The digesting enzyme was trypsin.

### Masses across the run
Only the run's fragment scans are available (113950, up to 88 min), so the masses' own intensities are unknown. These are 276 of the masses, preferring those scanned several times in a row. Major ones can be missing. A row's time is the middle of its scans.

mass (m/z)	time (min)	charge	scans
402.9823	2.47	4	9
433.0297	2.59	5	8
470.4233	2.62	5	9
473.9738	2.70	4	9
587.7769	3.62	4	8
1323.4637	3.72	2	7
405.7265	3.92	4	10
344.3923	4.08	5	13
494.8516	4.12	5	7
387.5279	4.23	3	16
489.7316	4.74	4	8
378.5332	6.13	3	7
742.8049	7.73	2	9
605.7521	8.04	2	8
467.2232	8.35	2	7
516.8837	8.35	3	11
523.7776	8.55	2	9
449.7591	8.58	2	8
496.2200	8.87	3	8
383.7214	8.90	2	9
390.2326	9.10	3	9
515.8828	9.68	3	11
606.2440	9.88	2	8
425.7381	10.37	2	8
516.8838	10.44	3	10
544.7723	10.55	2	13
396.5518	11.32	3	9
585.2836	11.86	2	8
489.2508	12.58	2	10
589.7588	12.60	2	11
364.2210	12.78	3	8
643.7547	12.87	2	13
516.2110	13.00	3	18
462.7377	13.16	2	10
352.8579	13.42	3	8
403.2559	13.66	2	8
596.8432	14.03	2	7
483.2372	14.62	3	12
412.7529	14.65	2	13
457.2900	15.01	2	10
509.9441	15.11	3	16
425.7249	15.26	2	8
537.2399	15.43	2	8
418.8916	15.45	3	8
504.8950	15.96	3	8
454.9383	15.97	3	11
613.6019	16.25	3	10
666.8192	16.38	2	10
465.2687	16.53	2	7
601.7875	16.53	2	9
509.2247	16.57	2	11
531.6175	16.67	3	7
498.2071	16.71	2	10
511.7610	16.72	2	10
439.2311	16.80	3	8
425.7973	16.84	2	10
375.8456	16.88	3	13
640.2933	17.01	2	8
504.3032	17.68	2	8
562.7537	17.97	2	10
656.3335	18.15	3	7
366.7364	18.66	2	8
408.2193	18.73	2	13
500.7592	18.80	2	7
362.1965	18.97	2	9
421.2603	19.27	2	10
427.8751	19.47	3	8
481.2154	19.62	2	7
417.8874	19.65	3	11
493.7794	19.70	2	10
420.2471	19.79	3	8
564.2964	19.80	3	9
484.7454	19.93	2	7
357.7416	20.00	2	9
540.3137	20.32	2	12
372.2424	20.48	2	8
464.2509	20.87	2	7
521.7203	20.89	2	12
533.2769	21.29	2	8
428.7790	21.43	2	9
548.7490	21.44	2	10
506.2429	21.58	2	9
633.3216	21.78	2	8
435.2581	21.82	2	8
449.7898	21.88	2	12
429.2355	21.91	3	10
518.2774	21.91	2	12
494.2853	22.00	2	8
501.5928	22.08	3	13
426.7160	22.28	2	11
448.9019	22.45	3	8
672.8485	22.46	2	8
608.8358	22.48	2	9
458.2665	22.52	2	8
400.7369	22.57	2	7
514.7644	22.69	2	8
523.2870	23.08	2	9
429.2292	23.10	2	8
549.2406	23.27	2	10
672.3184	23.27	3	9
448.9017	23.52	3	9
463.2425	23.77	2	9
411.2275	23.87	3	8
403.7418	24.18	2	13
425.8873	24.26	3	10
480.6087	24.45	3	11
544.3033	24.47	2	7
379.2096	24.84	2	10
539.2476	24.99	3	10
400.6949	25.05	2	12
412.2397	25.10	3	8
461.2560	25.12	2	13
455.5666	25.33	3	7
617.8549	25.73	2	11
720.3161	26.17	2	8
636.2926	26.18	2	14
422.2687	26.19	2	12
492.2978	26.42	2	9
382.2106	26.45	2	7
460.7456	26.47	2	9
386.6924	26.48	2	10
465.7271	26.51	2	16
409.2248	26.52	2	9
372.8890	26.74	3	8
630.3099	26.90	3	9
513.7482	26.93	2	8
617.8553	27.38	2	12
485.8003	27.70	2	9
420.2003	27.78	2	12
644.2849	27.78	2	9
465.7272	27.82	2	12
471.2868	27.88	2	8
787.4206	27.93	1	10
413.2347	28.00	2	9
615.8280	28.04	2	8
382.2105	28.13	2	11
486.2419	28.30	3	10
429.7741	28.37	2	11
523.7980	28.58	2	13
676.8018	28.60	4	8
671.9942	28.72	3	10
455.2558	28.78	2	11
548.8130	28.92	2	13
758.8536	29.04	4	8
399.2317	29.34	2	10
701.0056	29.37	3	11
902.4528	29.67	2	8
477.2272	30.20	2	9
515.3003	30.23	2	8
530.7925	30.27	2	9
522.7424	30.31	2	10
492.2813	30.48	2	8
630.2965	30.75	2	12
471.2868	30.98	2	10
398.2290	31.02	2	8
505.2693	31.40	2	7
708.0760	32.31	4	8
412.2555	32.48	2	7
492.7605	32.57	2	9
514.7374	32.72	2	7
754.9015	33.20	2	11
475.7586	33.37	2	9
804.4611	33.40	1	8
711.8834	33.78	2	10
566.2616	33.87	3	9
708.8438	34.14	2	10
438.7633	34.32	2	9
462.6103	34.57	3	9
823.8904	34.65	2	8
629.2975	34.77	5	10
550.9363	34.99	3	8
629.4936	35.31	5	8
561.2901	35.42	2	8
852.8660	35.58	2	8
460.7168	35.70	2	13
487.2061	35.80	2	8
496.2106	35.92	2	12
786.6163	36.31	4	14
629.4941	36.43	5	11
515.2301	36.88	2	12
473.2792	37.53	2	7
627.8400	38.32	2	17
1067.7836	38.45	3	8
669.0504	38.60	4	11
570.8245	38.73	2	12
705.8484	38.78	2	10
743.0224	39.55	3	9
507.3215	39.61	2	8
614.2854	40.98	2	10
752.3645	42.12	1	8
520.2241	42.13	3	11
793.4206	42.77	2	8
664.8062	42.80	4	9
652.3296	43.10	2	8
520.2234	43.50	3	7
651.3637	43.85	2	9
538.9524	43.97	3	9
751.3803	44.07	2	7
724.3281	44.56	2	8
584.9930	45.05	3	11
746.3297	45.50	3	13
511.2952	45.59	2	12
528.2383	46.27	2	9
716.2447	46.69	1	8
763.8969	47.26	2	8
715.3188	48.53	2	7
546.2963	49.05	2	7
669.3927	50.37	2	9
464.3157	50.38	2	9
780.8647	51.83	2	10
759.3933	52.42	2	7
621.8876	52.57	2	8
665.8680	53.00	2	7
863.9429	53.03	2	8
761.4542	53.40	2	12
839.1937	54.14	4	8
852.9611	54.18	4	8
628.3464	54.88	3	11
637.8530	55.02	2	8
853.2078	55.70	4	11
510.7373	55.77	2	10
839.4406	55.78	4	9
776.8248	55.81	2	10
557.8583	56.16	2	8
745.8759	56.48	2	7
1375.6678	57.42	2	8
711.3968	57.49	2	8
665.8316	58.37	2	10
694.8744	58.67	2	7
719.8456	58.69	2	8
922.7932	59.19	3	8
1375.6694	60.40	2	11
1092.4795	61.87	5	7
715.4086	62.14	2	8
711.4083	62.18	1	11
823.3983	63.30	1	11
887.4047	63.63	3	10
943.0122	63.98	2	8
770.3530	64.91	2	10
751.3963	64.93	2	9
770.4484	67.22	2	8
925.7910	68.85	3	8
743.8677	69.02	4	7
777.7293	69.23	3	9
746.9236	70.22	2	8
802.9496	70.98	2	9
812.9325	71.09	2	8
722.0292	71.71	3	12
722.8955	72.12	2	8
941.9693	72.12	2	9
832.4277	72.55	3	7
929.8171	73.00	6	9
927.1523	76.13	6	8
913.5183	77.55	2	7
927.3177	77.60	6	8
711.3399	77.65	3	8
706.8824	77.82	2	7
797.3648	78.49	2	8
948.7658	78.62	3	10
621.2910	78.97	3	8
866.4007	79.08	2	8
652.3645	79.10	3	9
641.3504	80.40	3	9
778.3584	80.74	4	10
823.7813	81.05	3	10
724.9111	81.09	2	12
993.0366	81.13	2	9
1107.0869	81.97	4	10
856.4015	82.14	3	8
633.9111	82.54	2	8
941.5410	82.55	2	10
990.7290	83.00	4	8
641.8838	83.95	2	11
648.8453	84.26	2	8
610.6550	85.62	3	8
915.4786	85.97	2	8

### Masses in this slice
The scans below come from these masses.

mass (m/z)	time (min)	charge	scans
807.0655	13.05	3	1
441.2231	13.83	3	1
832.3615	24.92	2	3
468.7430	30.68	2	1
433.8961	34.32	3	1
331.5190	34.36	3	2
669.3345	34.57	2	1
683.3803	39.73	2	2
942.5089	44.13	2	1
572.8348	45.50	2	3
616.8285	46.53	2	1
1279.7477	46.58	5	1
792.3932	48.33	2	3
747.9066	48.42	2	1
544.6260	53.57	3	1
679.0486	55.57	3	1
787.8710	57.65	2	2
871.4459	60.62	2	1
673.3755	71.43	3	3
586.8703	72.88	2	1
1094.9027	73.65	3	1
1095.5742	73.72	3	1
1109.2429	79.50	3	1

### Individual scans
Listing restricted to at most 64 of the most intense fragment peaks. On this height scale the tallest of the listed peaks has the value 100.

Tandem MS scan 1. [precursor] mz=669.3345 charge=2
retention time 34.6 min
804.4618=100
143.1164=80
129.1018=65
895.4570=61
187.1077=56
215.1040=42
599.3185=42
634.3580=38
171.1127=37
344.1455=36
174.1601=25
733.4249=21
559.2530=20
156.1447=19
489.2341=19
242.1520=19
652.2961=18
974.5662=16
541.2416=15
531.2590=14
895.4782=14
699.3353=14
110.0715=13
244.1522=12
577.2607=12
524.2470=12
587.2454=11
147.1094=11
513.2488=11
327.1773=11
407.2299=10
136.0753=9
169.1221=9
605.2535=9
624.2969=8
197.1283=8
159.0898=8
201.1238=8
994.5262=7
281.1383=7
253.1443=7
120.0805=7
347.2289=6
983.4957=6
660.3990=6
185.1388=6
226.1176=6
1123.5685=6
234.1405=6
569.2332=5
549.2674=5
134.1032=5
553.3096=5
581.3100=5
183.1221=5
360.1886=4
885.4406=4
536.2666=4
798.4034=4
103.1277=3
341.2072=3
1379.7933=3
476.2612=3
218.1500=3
Possible peptides:
1. DVEVPVYEYPK (confidence 99%)
Peaks accounted for:
129.10  y1-H2O
895.46  y7
187.11  a2
215.10  b2
344.15  b3
489.23  internal PVYE
652.30  internal PVYEY
699.34  y5
407.23  y3
136.08  Y immonium
994.53  y8
1123.57  y9
536.27  y4
798.40  y6

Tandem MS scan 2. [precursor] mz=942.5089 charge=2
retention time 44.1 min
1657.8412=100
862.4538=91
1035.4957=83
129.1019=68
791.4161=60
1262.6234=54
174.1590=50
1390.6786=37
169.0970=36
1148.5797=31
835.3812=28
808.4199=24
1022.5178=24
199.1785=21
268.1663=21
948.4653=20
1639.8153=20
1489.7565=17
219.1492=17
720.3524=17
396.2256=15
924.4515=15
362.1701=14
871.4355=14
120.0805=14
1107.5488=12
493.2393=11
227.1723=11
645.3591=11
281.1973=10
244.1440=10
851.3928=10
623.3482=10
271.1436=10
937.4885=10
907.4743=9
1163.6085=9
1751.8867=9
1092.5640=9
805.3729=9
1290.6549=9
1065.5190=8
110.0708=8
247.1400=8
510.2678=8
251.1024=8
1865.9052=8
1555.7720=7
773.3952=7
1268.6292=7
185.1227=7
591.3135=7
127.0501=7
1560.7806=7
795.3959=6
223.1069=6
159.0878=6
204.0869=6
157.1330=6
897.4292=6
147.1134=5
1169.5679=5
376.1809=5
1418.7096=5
Possible peptides:
1. IIPAVQNLSIDETESVR (confidence 99%)
Peaks accounted for:
1657.84  y15
1035.50  y9
1262.62  y11
1390.68  y12
1148.58  y10
835.38  y7
199.18  a2
268.17  internal PAV
948.47  y8
1639.82  y15-H2O
1489.76  y13
720.35  y6
396.23  internal PAVQ
227.17  b2
623.35  internal PAVQNL
510.27  internal PAVQN
591.31  y5
1560.78  y14

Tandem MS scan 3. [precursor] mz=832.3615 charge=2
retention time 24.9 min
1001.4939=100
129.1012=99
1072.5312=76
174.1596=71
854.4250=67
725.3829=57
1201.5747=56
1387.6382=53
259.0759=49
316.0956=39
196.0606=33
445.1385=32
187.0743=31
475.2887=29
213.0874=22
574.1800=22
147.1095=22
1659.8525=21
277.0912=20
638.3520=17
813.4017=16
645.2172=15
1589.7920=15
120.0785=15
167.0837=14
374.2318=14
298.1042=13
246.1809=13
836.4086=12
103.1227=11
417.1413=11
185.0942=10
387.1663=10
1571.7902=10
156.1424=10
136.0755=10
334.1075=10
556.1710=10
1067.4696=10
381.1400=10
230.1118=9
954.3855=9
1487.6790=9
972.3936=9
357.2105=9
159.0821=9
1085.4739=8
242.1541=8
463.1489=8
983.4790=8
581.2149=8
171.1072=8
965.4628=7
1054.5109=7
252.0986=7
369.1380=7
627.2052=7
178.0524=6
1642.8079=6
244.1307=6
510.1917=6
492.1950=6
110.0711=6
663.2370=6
Possible peptides:
1. EM(ox)GEEAFESYTQVK (confidence 99%)
Peaks accounted for:
1001.49  y8
129.10  y1-H2O
1072.53  y9
854.43  y7
725.38  y6
1201.57  y10
1387.64  y12
259.08  b2-H2O
316.10  b3-H2O
445.14  b4-H2O
475.29  y4
213.09  b2-CH4SO
574.18  b5-H2O
638.35  y5
645.22  b6-H2O
120.08  F immonium
246.18  y2
836.41  y7-H2O
136.08  Y immonium
334.11  b3
230.11  internal TQ
357.21  y3-NH3
463.15  b4
983.48  y8-H2O
1054.51  y9-H2O

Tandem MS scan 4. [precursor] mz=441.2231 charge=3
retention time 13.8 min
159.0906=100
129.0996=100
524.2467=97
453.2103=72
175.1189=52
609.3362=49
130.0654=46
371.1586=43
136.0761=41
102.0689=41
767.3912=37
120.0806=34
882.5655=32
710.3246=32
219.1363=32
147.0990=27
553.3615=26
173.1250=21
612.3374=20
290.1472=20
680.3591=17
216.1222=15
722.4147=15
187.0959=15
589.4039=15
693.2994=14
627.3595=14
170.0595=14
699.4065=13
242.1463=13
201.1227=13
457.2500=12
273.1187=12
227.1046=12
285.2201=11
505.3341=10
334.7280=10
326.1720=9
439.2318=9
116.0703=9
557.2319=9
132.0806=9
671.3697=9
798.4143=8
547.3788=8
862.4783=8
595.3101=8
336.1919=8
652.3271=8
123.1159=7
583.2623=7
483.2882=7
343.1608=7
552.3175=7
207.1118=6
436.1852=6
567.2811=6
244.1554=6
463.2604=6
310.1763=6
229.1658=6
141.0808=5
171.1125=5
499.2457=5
Possible peptides:
1. KLPSGEWAYDR (confidence 99%)
Peaks accounted for:
159.09  W immonium
524.25  y4
453.21  y3
175.12  y1
371.16  internal PSGE
136.08  Y immonium
710.32  y5
612.34  b6
290.15  y2
693.30  y5-NH3
242.15  b5 2+
273.12  y2-NH3
227.10  y3 2+
557.23  internal PSGEW
798.41  b7
595.31  b6-NH3
483.29  b5
436.19  y3-NH3

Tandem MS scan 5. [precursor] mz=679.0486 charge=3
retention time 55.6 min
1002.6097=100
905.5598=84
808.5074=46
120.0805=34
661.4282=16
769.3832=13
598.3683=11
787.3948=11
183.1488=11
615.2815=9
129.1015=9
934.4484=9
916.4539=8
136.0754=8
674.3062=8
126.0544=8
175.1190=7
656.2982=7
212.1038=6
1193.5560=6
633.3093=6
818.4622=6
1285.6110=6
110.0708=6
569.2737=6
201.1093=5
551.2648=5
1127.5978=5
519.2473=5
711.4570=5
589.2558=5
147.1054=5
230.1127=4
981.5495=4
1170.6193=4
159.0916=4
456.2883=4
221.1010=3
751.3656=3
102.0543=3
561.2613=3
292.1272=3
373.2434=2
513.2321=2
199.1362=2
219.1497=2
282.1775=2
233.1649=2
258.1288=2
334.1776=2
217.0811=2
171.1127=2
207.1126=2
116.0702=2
Possible peptides:
1. QTGATASGIFVPPPIAAPAIR (confidence 99%)
Peaks accounted for:
1002.61  y10
905.56  y9
808.51  y8
120.08  F immonium
769.38  b9-H2O
598.37  y6
787.39  b9
934.45  b10
916.45  b10-H2O
674.31  b8
175.12  y1
656.30  b8-H2O
212.10  b2-H2O
711.46  y7
230.11  b2
456.29  y4
513.23  b6-NH3
171.11  internal GI

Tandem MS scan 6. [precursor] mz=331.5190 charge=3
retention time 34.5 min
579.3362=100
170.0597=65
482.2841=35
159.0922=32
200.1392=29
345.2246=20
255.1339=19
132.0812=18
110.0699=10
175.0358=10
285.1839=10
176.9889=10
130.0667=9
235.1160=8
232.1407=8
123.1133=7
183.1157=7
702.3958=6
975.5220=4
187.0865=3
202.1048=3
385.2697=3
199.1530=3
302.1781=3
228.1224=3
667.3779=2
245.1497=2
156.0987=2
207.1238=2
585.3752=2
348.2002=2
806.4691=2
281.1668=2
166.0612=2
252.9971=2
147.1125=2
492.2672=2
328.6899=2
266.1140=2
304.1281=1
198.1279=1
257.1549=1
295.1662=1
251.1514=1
Possible peptides:
1. WNLPHLGR (confidence 99%)
Peaks accounted for:
579.34  y5
482.28  y4
159.09  W immonium
345.22  y3
110.07  H immonium
232.14  y2
806.47  y7
251.15  internal HL

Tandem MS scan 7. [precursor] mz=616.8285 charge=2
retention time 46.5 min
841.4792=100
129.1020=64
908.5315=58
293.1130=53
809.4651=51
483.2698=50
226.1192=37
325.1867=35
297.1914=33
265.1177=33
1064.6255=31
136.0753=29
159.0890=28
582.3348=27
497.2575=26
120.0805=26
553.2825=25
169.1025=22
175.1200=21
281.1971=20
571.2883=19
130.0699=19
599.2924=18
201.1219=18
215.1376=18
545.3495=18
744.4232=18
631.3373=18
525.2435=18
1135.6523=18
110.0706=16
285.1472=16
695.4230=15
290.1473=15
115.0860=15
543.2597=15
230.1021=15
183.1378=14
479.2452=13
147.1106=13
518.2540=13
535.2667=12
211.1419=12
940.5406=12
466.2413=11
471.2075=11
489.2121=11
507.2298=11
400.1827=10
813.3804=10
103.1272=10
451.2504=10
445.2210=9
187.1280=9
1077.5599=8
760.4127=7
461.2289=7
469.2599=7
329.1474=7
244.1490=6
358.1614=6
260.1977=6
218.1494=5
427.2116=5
Possible peptides:
1. YEVPLIIDDR (confidence 99%)
Peaks accounted for:
841.48  y7
293.11  b2
265.12  a2
136.08  Y immonium
175.12  y1
744.42  y6
631.34  y5
290.15  y2
518.25  y4
940.54  y8

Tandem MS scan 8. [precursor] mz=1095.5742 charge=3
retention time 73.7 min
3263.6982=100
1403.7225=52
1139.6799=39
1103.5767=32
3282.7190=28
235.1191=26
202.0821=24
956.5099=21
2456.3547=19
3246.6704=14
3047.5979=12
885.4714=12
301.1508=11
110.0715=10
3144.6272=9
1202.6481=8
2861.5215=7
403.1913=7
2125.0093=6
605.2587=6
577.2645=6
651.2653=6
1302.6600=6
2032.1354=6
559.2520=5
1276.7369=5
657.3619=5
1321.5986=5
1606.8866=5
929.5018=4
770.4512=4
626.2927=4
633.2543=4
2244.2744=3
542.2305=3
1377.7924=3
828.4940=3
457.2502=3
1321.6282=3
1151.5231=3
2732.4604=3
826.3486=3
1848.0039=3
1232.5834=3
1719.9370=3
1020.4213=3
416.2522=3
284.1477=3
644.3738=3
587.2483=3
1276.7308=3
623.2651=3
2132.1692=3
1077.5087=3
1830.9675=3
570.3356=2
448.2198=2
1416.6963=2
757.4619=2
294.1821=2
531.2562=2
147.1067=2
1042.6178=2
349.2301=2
Possible peptides:
1. HPWEEFPDLVAIQLNDTHPTLAIVELQR at M+3 (confidence 99%)
Peaks accounted for:
1139.68  y10
235.12  b2
2456.35  y22
3047.60  y26
110.07  H immonium
3144.63  y27
2861.52  y25
403.19  b3-H2O
2125.01  b18-H2O
2032.14  y18
1276.74  y11
1606.89  y14
2244.27  y20
1377.79  y12
828.49  y7
1321.63  b11
1151.52  b9
2732.46  y24
826.35  b6
1848.00  y16
1232.58  b10-H2O
1719.94  y15
1020.42  b8-H2O
644.37  y5
1830.97  y16-NH3
570.34  y10 2+
1416.70  b12-H2O
757.46  y6
1042.62  y9

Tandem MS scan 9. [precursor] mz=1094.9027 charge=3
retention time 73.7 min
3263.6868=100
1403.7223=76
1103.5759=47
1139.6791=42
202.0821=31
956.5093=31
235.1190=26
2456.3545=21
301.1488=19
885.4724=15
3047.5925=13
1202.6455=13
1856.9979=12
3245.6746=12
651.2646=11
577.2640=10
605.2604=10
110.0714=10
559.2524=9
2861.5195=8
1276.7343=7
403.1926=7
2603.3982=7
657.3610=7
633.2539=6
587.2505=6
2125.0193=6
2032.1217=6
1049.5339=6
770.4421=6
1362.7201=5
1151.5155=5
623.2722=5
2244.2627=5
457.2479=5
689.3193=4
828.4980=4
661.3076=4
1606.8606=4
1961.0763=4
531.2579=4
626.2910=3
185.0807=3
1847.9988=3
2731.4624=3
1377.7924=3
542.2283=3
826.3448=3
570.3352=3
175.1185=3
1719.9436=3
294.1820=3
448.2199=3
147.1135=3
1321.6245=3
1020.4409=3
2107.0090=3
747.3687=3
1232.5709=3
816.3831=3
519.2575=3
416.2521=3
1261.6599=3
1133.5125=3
Possible peptides:
1. HPWEEFPDLVAIQLNDTHPTLAIVELQR at M+1 (confidence 99%)
Peaks accounted for:
1139.68  y10
235.12  b2
2456.35  y22
3047.59  y26
110.07  H immonium
2861.52  y25
1276.73  y11
403.19  b3-H2O
2603.40  y23
2125.02  b18-H2O
2032.12  y18
1151.52  b9
2244.26  y20
828.50  y7
661.31  b11 2+
1606.86  y14
1961.08  y17
1848.00  y16
1377.79  y12
542.23  internal PWEE
826.34  b6
570.34  y10 2+
175.12  y1
1719.94  y15
1321.62  b11
1020.44  b8-H2O
1232.57  b10-H2O
1133.51  b9-H2O

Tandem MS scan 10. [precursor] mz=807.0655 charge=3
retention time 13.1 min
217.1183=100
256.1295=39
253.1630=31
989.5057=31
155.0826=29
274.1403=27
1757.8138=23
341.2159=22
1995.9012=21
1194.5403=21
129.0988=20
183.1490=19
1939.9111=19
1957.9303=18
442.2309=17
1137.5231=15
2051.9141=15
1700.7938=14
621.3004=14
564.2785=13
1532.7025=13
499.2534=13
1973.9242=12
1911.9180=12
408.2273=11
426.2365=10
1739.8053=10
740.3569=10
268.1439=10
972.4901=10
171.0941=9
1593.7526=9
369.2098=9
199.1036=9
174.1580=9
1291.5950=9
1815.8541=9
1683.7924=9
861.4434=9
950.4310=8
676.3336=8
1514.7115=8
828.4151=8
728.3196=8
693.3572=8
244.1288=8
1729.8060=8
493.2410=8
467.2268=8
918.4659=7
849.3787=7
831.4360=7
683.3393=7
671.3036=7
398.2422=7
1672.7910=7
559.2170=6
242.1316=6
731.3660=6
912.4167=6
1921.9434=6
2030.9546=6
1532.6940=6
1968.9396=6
Possible peptides:
1. EVVAFGIDAKNMFGFESWVGGR at M+3 (confidence 40%)
Peaks accounted for:
1700.79  y15
740.36  b14 2+
1514.71  y13
831.44  b8
731.37  b14-H2O 2+

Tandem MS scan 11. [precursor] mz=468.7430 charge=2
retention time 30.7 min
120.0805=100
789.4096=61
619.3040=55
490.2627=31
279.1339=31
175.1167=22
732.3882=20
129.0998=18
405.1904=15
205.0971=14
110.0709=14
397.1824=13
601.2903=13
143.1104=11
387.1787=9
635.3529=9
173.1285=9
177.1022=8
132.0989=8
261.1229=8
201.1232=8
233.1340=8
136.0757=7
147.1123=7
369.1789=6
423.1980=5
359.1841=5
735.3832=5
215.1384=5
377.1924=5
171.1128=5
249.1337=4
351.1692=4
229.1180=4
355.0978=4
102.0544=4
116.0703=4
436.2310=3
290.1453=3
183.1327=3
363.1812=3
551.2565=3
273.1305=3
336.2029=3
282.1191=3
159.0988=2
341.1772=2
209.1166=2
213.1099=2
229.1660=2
Possible peptides:
1. FGIESLDR (confidence 99%)
Peaks accounted for:
120.08  F immonium
789.41  y7
619.30  y5
490.26  y4
175.12  y1
732.39  y6
205.10  b2
601.29  y5-H2O
173.13  internal SL-CO
177.10  a2
201.12  internal SL
171.11  internal GI
229.12  internal LD
102.05  E immonium
290.15  y2

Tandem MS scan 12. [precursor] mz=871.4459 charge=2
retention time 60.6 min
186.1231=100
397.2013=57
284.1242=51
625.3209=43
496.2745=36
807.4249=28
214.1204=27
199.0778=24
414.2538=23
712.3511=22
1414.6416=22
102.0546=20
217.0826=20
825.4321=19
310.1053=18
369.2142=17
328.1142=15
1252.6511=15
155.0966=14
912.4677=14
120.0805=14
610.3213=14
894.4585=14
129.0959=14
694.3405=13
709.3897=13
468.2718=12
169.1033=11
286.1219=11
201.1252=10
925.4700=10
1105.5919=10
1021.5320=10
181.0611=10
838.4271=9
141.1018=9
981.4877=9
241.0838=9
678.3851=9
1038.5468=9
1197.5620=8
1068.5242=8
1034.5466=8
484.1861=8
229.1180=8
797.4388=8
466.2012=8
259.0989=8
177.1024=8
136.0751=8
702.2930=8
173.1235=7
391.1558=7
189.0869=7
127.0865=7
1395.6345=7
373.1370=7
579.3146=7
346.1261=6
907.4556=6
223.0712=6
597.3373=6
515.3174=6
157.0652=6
Possible peptides:
1. GFGEVFANIEYTPIGK (confidence 90%)
Peaks accounted for:
186.12  y2-H2O
807.42  y7
102.05  E immonium
1252.65  y11
120.08  F immonium
1105.59  y10
678.39  y6
1034.55  y9
177.10  a2
136.08  Y immonium
391.16  b4
515.32  y5

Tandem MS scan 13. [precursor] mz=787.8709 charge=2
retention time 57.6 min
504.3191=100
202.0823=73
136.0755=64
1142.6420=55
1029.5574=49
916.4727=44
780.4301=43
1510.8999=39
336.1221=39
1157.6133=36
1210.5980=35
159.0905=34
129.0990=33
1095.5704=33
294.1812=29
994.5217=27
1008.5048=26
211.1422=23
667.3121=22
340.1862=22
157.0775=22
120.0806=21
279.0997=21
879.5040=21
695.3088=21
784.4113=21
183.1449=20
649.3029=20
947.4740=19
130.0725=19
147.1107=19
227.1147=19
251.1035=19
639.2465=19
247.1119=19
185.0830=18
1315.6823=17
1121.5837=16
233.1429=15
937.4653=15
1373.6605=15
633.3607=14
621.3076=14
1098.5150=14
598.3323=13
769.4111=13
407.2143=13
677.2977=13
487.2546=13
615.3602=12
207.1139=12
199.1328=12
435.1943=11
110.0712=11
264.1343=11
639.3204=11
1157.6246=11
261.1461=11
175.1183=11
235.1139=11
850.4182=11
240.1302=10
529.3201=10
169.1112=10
Possible peptides:
1. SNYDTDVFEPLFK (confidence 99%)
Peaks accounted for:
504.32  y4
202.08  b2
136.08  Y immonium
780.43  y6
1210.60  y10
1095.57  y9
294.18  y2
994.52  y8
120.08  F immonium
879.50  y7
147.11  y1
1373.66  y11
633.36  y5
487.25  internal FEPL
Looks chimeric with: IPELLASGMVDSLTK [z=2] - b2 211.14, b3 340.19, y9 937.47, y10 1008.50, y11 1121.58

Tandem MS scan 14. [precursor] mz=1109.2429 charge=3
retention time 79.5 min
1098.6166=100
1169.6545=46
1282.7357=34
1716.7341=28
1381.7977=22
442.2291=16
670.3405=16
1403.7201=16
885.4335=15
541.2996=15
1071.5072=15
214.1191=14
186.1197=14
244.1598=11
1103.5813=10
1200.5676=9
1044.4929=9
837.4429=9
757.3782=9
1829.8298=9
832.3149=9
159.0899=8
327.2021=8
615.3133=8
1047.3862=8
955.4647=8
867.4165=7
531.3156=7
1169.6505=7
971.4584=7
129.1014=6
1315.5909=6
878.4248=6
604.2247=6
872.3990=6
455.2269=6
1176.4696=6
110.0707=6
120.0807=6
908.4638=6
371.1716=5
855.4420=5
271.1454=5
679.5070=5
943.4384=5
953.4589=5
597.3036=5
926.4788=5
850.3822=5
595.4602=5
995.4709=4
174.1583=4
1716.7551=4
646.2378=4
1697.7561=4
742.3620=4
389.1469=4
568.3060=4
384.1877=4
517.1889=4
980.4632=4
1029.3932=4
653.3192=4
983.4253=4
Possible peptides:
1. NVLDVESQWEDGSQELIVIAPTNAAISSLPK at M+2 (confidence 99%)
Peaks accounted for:
1098.62  y11
1282.74  y13
1716.73  b15
1381.80  y14
442.23  b4
670.34  b6
885.43  b8
541.30  b5
1071.51  b9
214.12  b2
1200.57  b10
757.38  b7
1829.83  b16
159.09  W immonium
327.20  b3
867.42  b8-H2O
531.32  y5
1169.65  y12
129.10  y1-H2O
1315.59  b11
455.23  internal PTNAA
568.31  internal PTNAAI
384.19  internal APTN
653.32  b6-NH3

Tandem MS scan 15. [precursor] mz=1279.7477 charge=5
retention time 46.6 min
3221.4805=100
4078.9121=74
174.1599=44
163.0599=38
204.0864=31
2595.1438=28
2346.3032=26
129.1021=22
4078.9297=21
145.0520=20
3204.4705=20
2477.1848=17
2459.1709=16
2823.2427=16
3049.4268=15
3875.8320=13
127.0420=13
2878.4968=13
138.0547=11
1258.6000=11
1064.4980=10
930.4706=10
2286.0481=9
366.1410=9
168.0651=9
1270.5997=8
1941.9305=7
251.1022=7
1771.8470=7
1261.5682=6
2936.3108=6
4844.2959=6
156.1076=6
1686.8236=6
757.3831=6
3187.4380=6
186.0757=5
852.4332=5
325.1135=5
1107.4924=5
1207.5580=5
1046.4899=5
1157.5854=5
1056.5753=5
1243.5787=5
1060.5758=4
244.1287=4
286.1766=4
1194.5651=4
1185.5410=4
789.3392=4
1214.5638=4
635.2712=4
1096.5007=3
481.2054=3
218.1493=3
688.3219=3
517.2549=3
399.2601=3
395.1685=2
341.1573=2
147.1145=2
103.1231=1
Possible peptides: no confident match

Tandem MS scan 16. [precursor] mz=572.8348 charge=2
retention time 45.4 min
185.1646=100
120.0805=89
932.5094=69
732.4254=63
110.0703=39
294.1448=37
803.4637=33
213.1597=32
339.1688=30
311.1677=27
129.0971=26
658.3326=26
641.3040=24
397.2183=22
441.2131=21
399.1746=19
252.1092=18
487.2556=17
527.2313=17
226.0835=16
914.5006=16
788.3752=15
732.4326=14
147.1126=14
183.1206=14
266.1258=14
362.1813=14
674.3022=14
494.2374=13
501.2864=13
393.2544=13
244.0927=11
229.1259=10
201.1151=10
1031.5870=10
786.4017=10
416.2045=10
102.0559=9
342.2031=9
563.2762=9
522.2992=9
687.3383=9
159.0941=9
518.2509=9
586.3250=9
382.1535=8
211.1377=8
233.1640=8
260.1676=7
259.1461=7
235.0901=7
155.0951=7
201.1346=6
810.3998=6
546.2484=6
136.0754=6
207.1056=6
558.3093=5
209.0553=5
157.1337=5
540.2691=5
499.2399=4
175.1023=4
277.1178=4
Possible peptides:
1. LVEAPLEFVK (confidence 99%)
Peaks accounted for:
185.16  a2
120.08  F immonium
932.51  y8
803.46  y7
213.16  b2
487.26  internal PLEF
914.50  y8-H2O
732.43  y6
147.11  y1
393.25  y3
1031.59  y9
102.06  E immonium
342.20  b3
522.30  y4
586.33  internal PLEFV

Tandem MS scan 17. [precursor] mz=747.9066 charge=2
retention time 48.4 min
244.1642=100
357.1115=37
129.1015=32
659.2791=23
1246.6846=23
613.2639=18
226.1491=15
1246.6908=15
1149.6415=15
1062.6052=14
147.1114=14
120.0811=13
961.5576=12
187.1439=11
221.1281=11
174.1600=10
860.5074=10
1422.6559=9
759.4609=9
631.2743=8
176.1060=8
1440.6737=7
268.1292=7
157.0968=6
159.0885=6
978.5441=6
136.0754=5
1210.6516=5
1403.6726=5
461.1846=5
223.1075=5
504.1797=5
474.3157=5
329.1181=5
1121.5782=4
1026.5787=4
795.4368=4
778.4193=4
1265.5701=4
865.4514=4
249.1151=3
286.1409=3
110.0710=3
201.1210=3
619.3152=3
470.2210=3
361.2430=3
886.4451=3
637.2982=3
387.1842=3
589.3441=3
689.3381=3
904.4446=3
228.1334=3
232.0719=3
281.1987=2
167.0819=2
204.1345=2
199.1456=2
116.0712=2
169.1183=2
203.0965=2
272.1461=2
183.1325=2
Possible peptides:
1. FTPSTTTVADILTK (confidence 99%)
Peaks accounted for:
129.10  y1-H2O
1246.69  y12
1149.64  y11
1062.61  y10
147.11  y1
120.08  F immonium
961.56  y9
221.13  a2
860.51  y8
759.46  y7
268.13  internal TPS-H2O
286.14  internal TPS
361.24  y3
387.18  internal TPST

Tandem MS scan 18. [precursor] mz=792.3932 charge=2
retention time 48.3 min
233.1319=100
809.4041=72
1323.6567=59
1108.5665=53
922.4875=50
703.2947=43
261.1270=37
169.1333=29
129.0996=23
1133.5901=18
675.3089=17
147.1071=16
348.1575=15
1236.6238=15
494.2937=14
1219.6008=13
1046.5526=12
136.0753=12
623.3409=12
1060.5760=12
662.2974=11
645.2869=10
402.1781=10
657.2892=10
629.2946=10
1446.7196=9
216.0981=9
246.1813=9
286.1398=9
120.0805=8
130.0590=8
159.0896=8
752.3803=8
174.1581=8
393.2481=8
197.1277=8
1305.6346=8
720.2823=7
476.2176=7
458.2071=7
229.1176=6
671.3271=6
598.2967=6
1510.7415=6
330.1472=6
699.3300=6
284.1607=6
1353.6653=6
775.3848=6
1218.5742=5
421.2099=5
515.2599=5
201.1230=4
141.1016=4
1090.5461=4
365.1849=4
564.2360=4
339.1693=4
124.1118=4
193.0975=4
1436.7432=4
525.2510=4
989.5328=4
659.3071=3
Possible peptides:
1. M(ox)ISQWLGEETFVK (confidence 99%)
Peaks accounted for:
233.13  a2
809.40  y7
1323.66  y11
1108.57  y9
922.49  y8
261.13  b2
348.16  b3
1236.62  y10
494.29  y4
1219.60  y10-NH3
623.34  y5
662.30  b5
402.18  internal SQW
216.10  internal SQ
246.18  y2
120.08  F immonium
159.09  W immonium
752.38  y6
393.25  y3
197.13  b2-CH4SO
476.22  b4
458.21  b4-H2O
598.30  b5-CH4SO
330.15  b3-H2O
284.16  b3-CH4SO
775.38  b6
515.26  internal ISQW
201.12  internal IS
1436.74  y12

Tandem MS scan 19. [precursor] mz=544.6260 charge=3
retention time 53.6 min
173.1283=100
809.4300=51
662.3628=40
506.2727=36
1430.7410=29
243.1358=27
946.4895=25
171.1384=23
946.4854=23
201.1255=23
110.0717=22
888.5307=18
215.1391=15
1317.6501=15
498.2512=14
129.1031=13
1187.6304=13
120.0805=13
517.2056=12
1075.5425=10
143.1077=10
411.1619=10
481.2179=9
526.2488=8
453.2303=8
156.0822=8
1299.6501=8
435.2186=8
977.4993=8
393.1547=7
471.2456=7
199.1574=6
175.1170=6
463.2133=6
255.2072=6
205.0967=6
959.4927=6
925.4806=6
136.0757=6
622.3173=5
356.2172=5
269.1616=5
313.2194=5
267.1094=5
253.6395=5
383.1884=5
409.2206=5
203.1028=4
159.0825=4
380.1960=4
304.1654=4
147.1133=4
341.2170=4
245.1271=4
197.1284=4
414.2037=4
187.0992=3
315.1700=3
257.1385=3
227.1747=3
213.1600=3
Possible peptides:
1. SIIELEHFGVPFSR at M+1 (confidence 99%)
Peaks accounted for:
173.13  a2
809.43  y7
662.36  y6
506.27  y4
1430.74  y12
243.14  internal IE
946.49  y8
201.13  b2
110.07  H immonium
215.14  internal IE-CO
1317.65  y11
120.08  F immonium
1299.65  y11-H2O
175.12  y1
205.10  internal FG
356.22  internal IIE
267.11  internal EH
253.64  y4 2+
409.22  y3
380.20  internal LEH
304.17  internal FGV
245.13  y2-NH3
197.13  internal VP
227.17  internal II

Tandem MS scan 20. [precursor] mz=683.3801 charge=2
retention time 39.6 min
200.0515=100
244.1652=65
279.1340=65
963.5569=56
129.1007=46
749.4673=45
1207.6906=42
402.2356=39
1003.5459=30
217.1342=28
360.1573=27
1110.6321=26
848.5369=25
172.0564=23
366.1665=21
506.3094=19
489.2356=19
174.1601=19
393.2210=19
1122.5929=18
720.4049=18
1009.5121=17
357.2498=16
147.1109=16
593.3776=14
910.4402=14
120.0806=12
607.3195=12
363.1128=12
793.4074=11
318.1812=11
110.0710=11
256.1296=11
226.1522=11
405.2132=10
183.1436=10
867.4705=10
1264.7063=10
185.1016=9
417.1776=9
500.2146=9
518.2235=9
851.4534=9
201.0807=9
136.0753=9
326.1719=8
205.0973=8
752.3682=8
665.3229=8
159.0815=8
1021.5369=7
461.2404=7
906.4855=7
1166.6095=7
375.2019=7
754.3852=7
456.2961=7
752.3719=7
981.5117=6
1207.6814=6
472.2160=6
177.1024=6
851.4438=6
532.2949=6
Possible peptides:
1. TGPFDVGVHVLPK (confidence 99%)
Peaks accounted for:
244.17  y2
963.56  y9
129.10  y1-H2O
749.47  y7
360.16  internal PFD
1110.63  y10
848.54  y8
1122.59  b11
1009.51  b10
357.25  y3
147.11  y1
593.38  y5
910.44  b9
120.08  F immonium
110.07  H immonium
256.13  b3
1264.71  y12
417.18  internal GPFD
500.21  b5-H2O
518.22  b5
981.51  a10
1207.68  y11

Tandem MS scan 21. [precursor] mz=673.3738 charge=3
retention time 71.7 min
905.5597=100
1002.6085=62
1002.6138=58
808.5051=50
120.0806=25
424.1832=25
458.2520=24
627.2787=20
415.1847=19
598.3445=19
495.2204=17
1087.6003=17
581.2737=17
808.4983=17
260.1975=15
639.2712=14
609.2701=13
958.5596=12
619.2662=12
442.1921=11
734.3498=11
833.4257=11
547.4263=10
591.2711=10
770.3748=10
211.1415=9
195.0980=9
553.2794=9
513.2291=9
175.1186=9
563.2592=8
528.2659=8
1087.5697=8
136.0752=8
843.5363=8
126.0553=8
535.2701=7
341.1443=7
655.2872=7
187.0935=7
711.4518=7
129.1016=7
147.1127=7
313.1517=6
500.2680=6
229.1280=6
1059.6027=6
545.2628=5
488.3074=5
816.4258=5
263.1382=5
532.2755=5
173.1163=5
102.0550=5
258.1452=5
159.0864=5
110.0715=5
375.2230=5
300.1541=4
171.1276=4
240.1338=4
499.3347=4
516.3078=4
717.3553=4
Against scan 5, this peptide measures about 17.02 Da lighter. The peaks in common include scan 5's y1, y7, y8, y9 and y10. Shifted by that mass: scan 5's b9 to 770.37.
Possible peptides:
1. (pyro)-QTGATASGIFVPPPIAAPAIR (confidence 90%)
Peaks accounted for:
905.56  y9
1002.61  y10
808.51  y8
120.08  F immonium
424.18  b5-H2O
495.22  b6-H2O
639.27  b8-H2O
442.19  b5
770.37  b9
513.23  b6
175.12  y1
341.14  b4
711.45  y7
313.15  a4
258.15  internal SGI
240.13  internal AAP

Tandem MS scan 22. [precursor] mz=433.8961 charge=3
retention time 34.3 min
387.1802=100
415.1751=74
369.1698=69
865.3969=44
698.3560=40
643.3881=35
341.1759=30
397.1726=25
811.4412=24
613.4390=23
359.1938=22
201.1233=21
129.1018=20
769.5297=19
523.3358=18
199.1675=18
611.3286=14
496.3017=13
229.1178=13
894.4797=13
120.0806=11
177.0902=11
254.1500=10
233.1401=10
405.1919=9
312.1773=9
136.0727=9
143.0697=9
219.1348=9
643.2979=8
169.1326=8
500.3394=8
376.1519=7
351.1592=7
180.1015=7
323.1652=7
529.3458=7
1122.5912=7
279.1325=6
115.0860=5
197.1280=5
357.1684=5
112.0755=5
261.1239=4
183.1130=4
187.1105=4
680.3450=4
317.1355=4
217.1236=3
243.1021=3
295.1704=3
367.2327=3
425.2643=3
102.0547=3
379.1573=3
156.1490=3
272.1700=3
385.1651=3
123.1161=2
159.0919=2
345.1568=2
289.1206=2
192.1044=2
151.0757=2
Possible peptides:
1. IDIM(ox)ISDALHR (confidence 99%)
Peaks accounted for:
698.36  y6
811.44  y7
201.12  a2
611.33  y5
496.30  y4
229.12  b2
894.48  y8-CH4SO
312.18  y2
1122.59  y10-CH4SO
680.35  y6-H2O
425.26  y3

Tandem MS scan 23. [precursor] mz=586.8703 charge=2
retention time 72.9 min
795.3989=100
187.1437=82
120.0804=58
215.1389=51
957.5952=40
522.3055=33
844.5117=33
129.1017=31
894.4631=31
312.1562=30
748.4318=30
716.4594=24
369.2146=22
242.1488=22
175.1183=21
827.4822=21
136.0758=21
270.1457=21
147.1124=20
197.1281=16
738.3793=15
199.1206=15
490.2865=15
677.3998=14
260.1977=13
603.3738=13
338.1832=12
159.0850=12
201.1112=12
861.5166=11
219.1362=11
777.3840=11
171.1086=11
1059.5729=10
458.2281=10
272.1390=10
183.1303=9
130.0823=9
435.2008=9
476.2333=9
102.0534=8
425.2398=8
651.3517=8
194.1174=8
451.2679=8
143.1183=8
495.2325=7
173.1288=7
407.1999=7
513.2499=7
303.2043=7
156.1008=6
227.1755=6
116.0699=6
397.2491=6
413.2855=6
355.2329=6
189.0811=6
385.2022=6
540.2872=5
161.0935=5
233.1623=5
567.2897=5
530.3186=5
Possible peptides:
1. TLIQLLTELK at M+1 (confidence 99%)
Peaks accounted for:
187.14  a2
215.14  b2
957.60  y8
844.51  y7
129.10  y1-H2O
716.46  y6
827.48  y7-NH3
147.11  y1
197.13  b2-H2O
490.29  y4
260.20  y2
603.37  y5
102.05  E immonium
355.23  internal LIQ

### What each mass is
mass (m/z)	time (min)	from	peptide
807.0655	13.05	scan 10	EVVAFGIDAKNMFGFESWVGGR at M+3 (only a guess)
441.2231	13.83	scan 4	KLPSGEWAYDR
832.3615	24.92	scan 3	EM(ox)GEEAFESYTQVK
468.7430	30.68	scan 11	FGIESLDR
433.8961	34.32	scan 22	IDIM(ox)ISDALHR
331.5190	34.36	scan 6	WNLPHLGR
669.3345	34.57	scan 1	DVEVPVYEYPK
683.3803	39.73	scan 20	TGPFDVGVHVLPK
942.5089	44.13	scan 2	IIPAVQNLSIDETESVR
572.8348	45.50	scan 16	LVEAPLEFVK
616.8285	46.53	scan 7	YEVPLIIDDR
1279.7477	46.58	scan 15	unassigned
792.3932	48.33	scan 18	M(ox)ISQWLGEETFVK
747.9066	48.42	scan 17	FTPSTTTVADILTK
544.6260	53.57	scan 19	SIIELEHFGVPFSR at M+1
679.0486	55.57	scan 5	QTGATASGIFVPPPIAAPAIR
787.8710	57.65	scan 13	SNYDTDVFEPLFK
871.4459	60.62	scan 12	GFGEVFANIEYTPIGK
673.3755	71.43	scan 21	(pyro)-QTGATASGIFVPPPIAAPAIR
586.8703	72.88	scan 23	TLIQLLTELK at M+1
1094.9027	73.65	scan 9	HPWEEFPDLVAIQLNDTHPTLAIVELQR at M+1
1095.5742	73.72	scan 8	HPWEEFPDLVAIQLNDTHPTLAIVELQR at M+3
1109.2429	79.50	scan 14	NVLDVESQWEDGSQELIVIAPTNAAISSLPK at M+2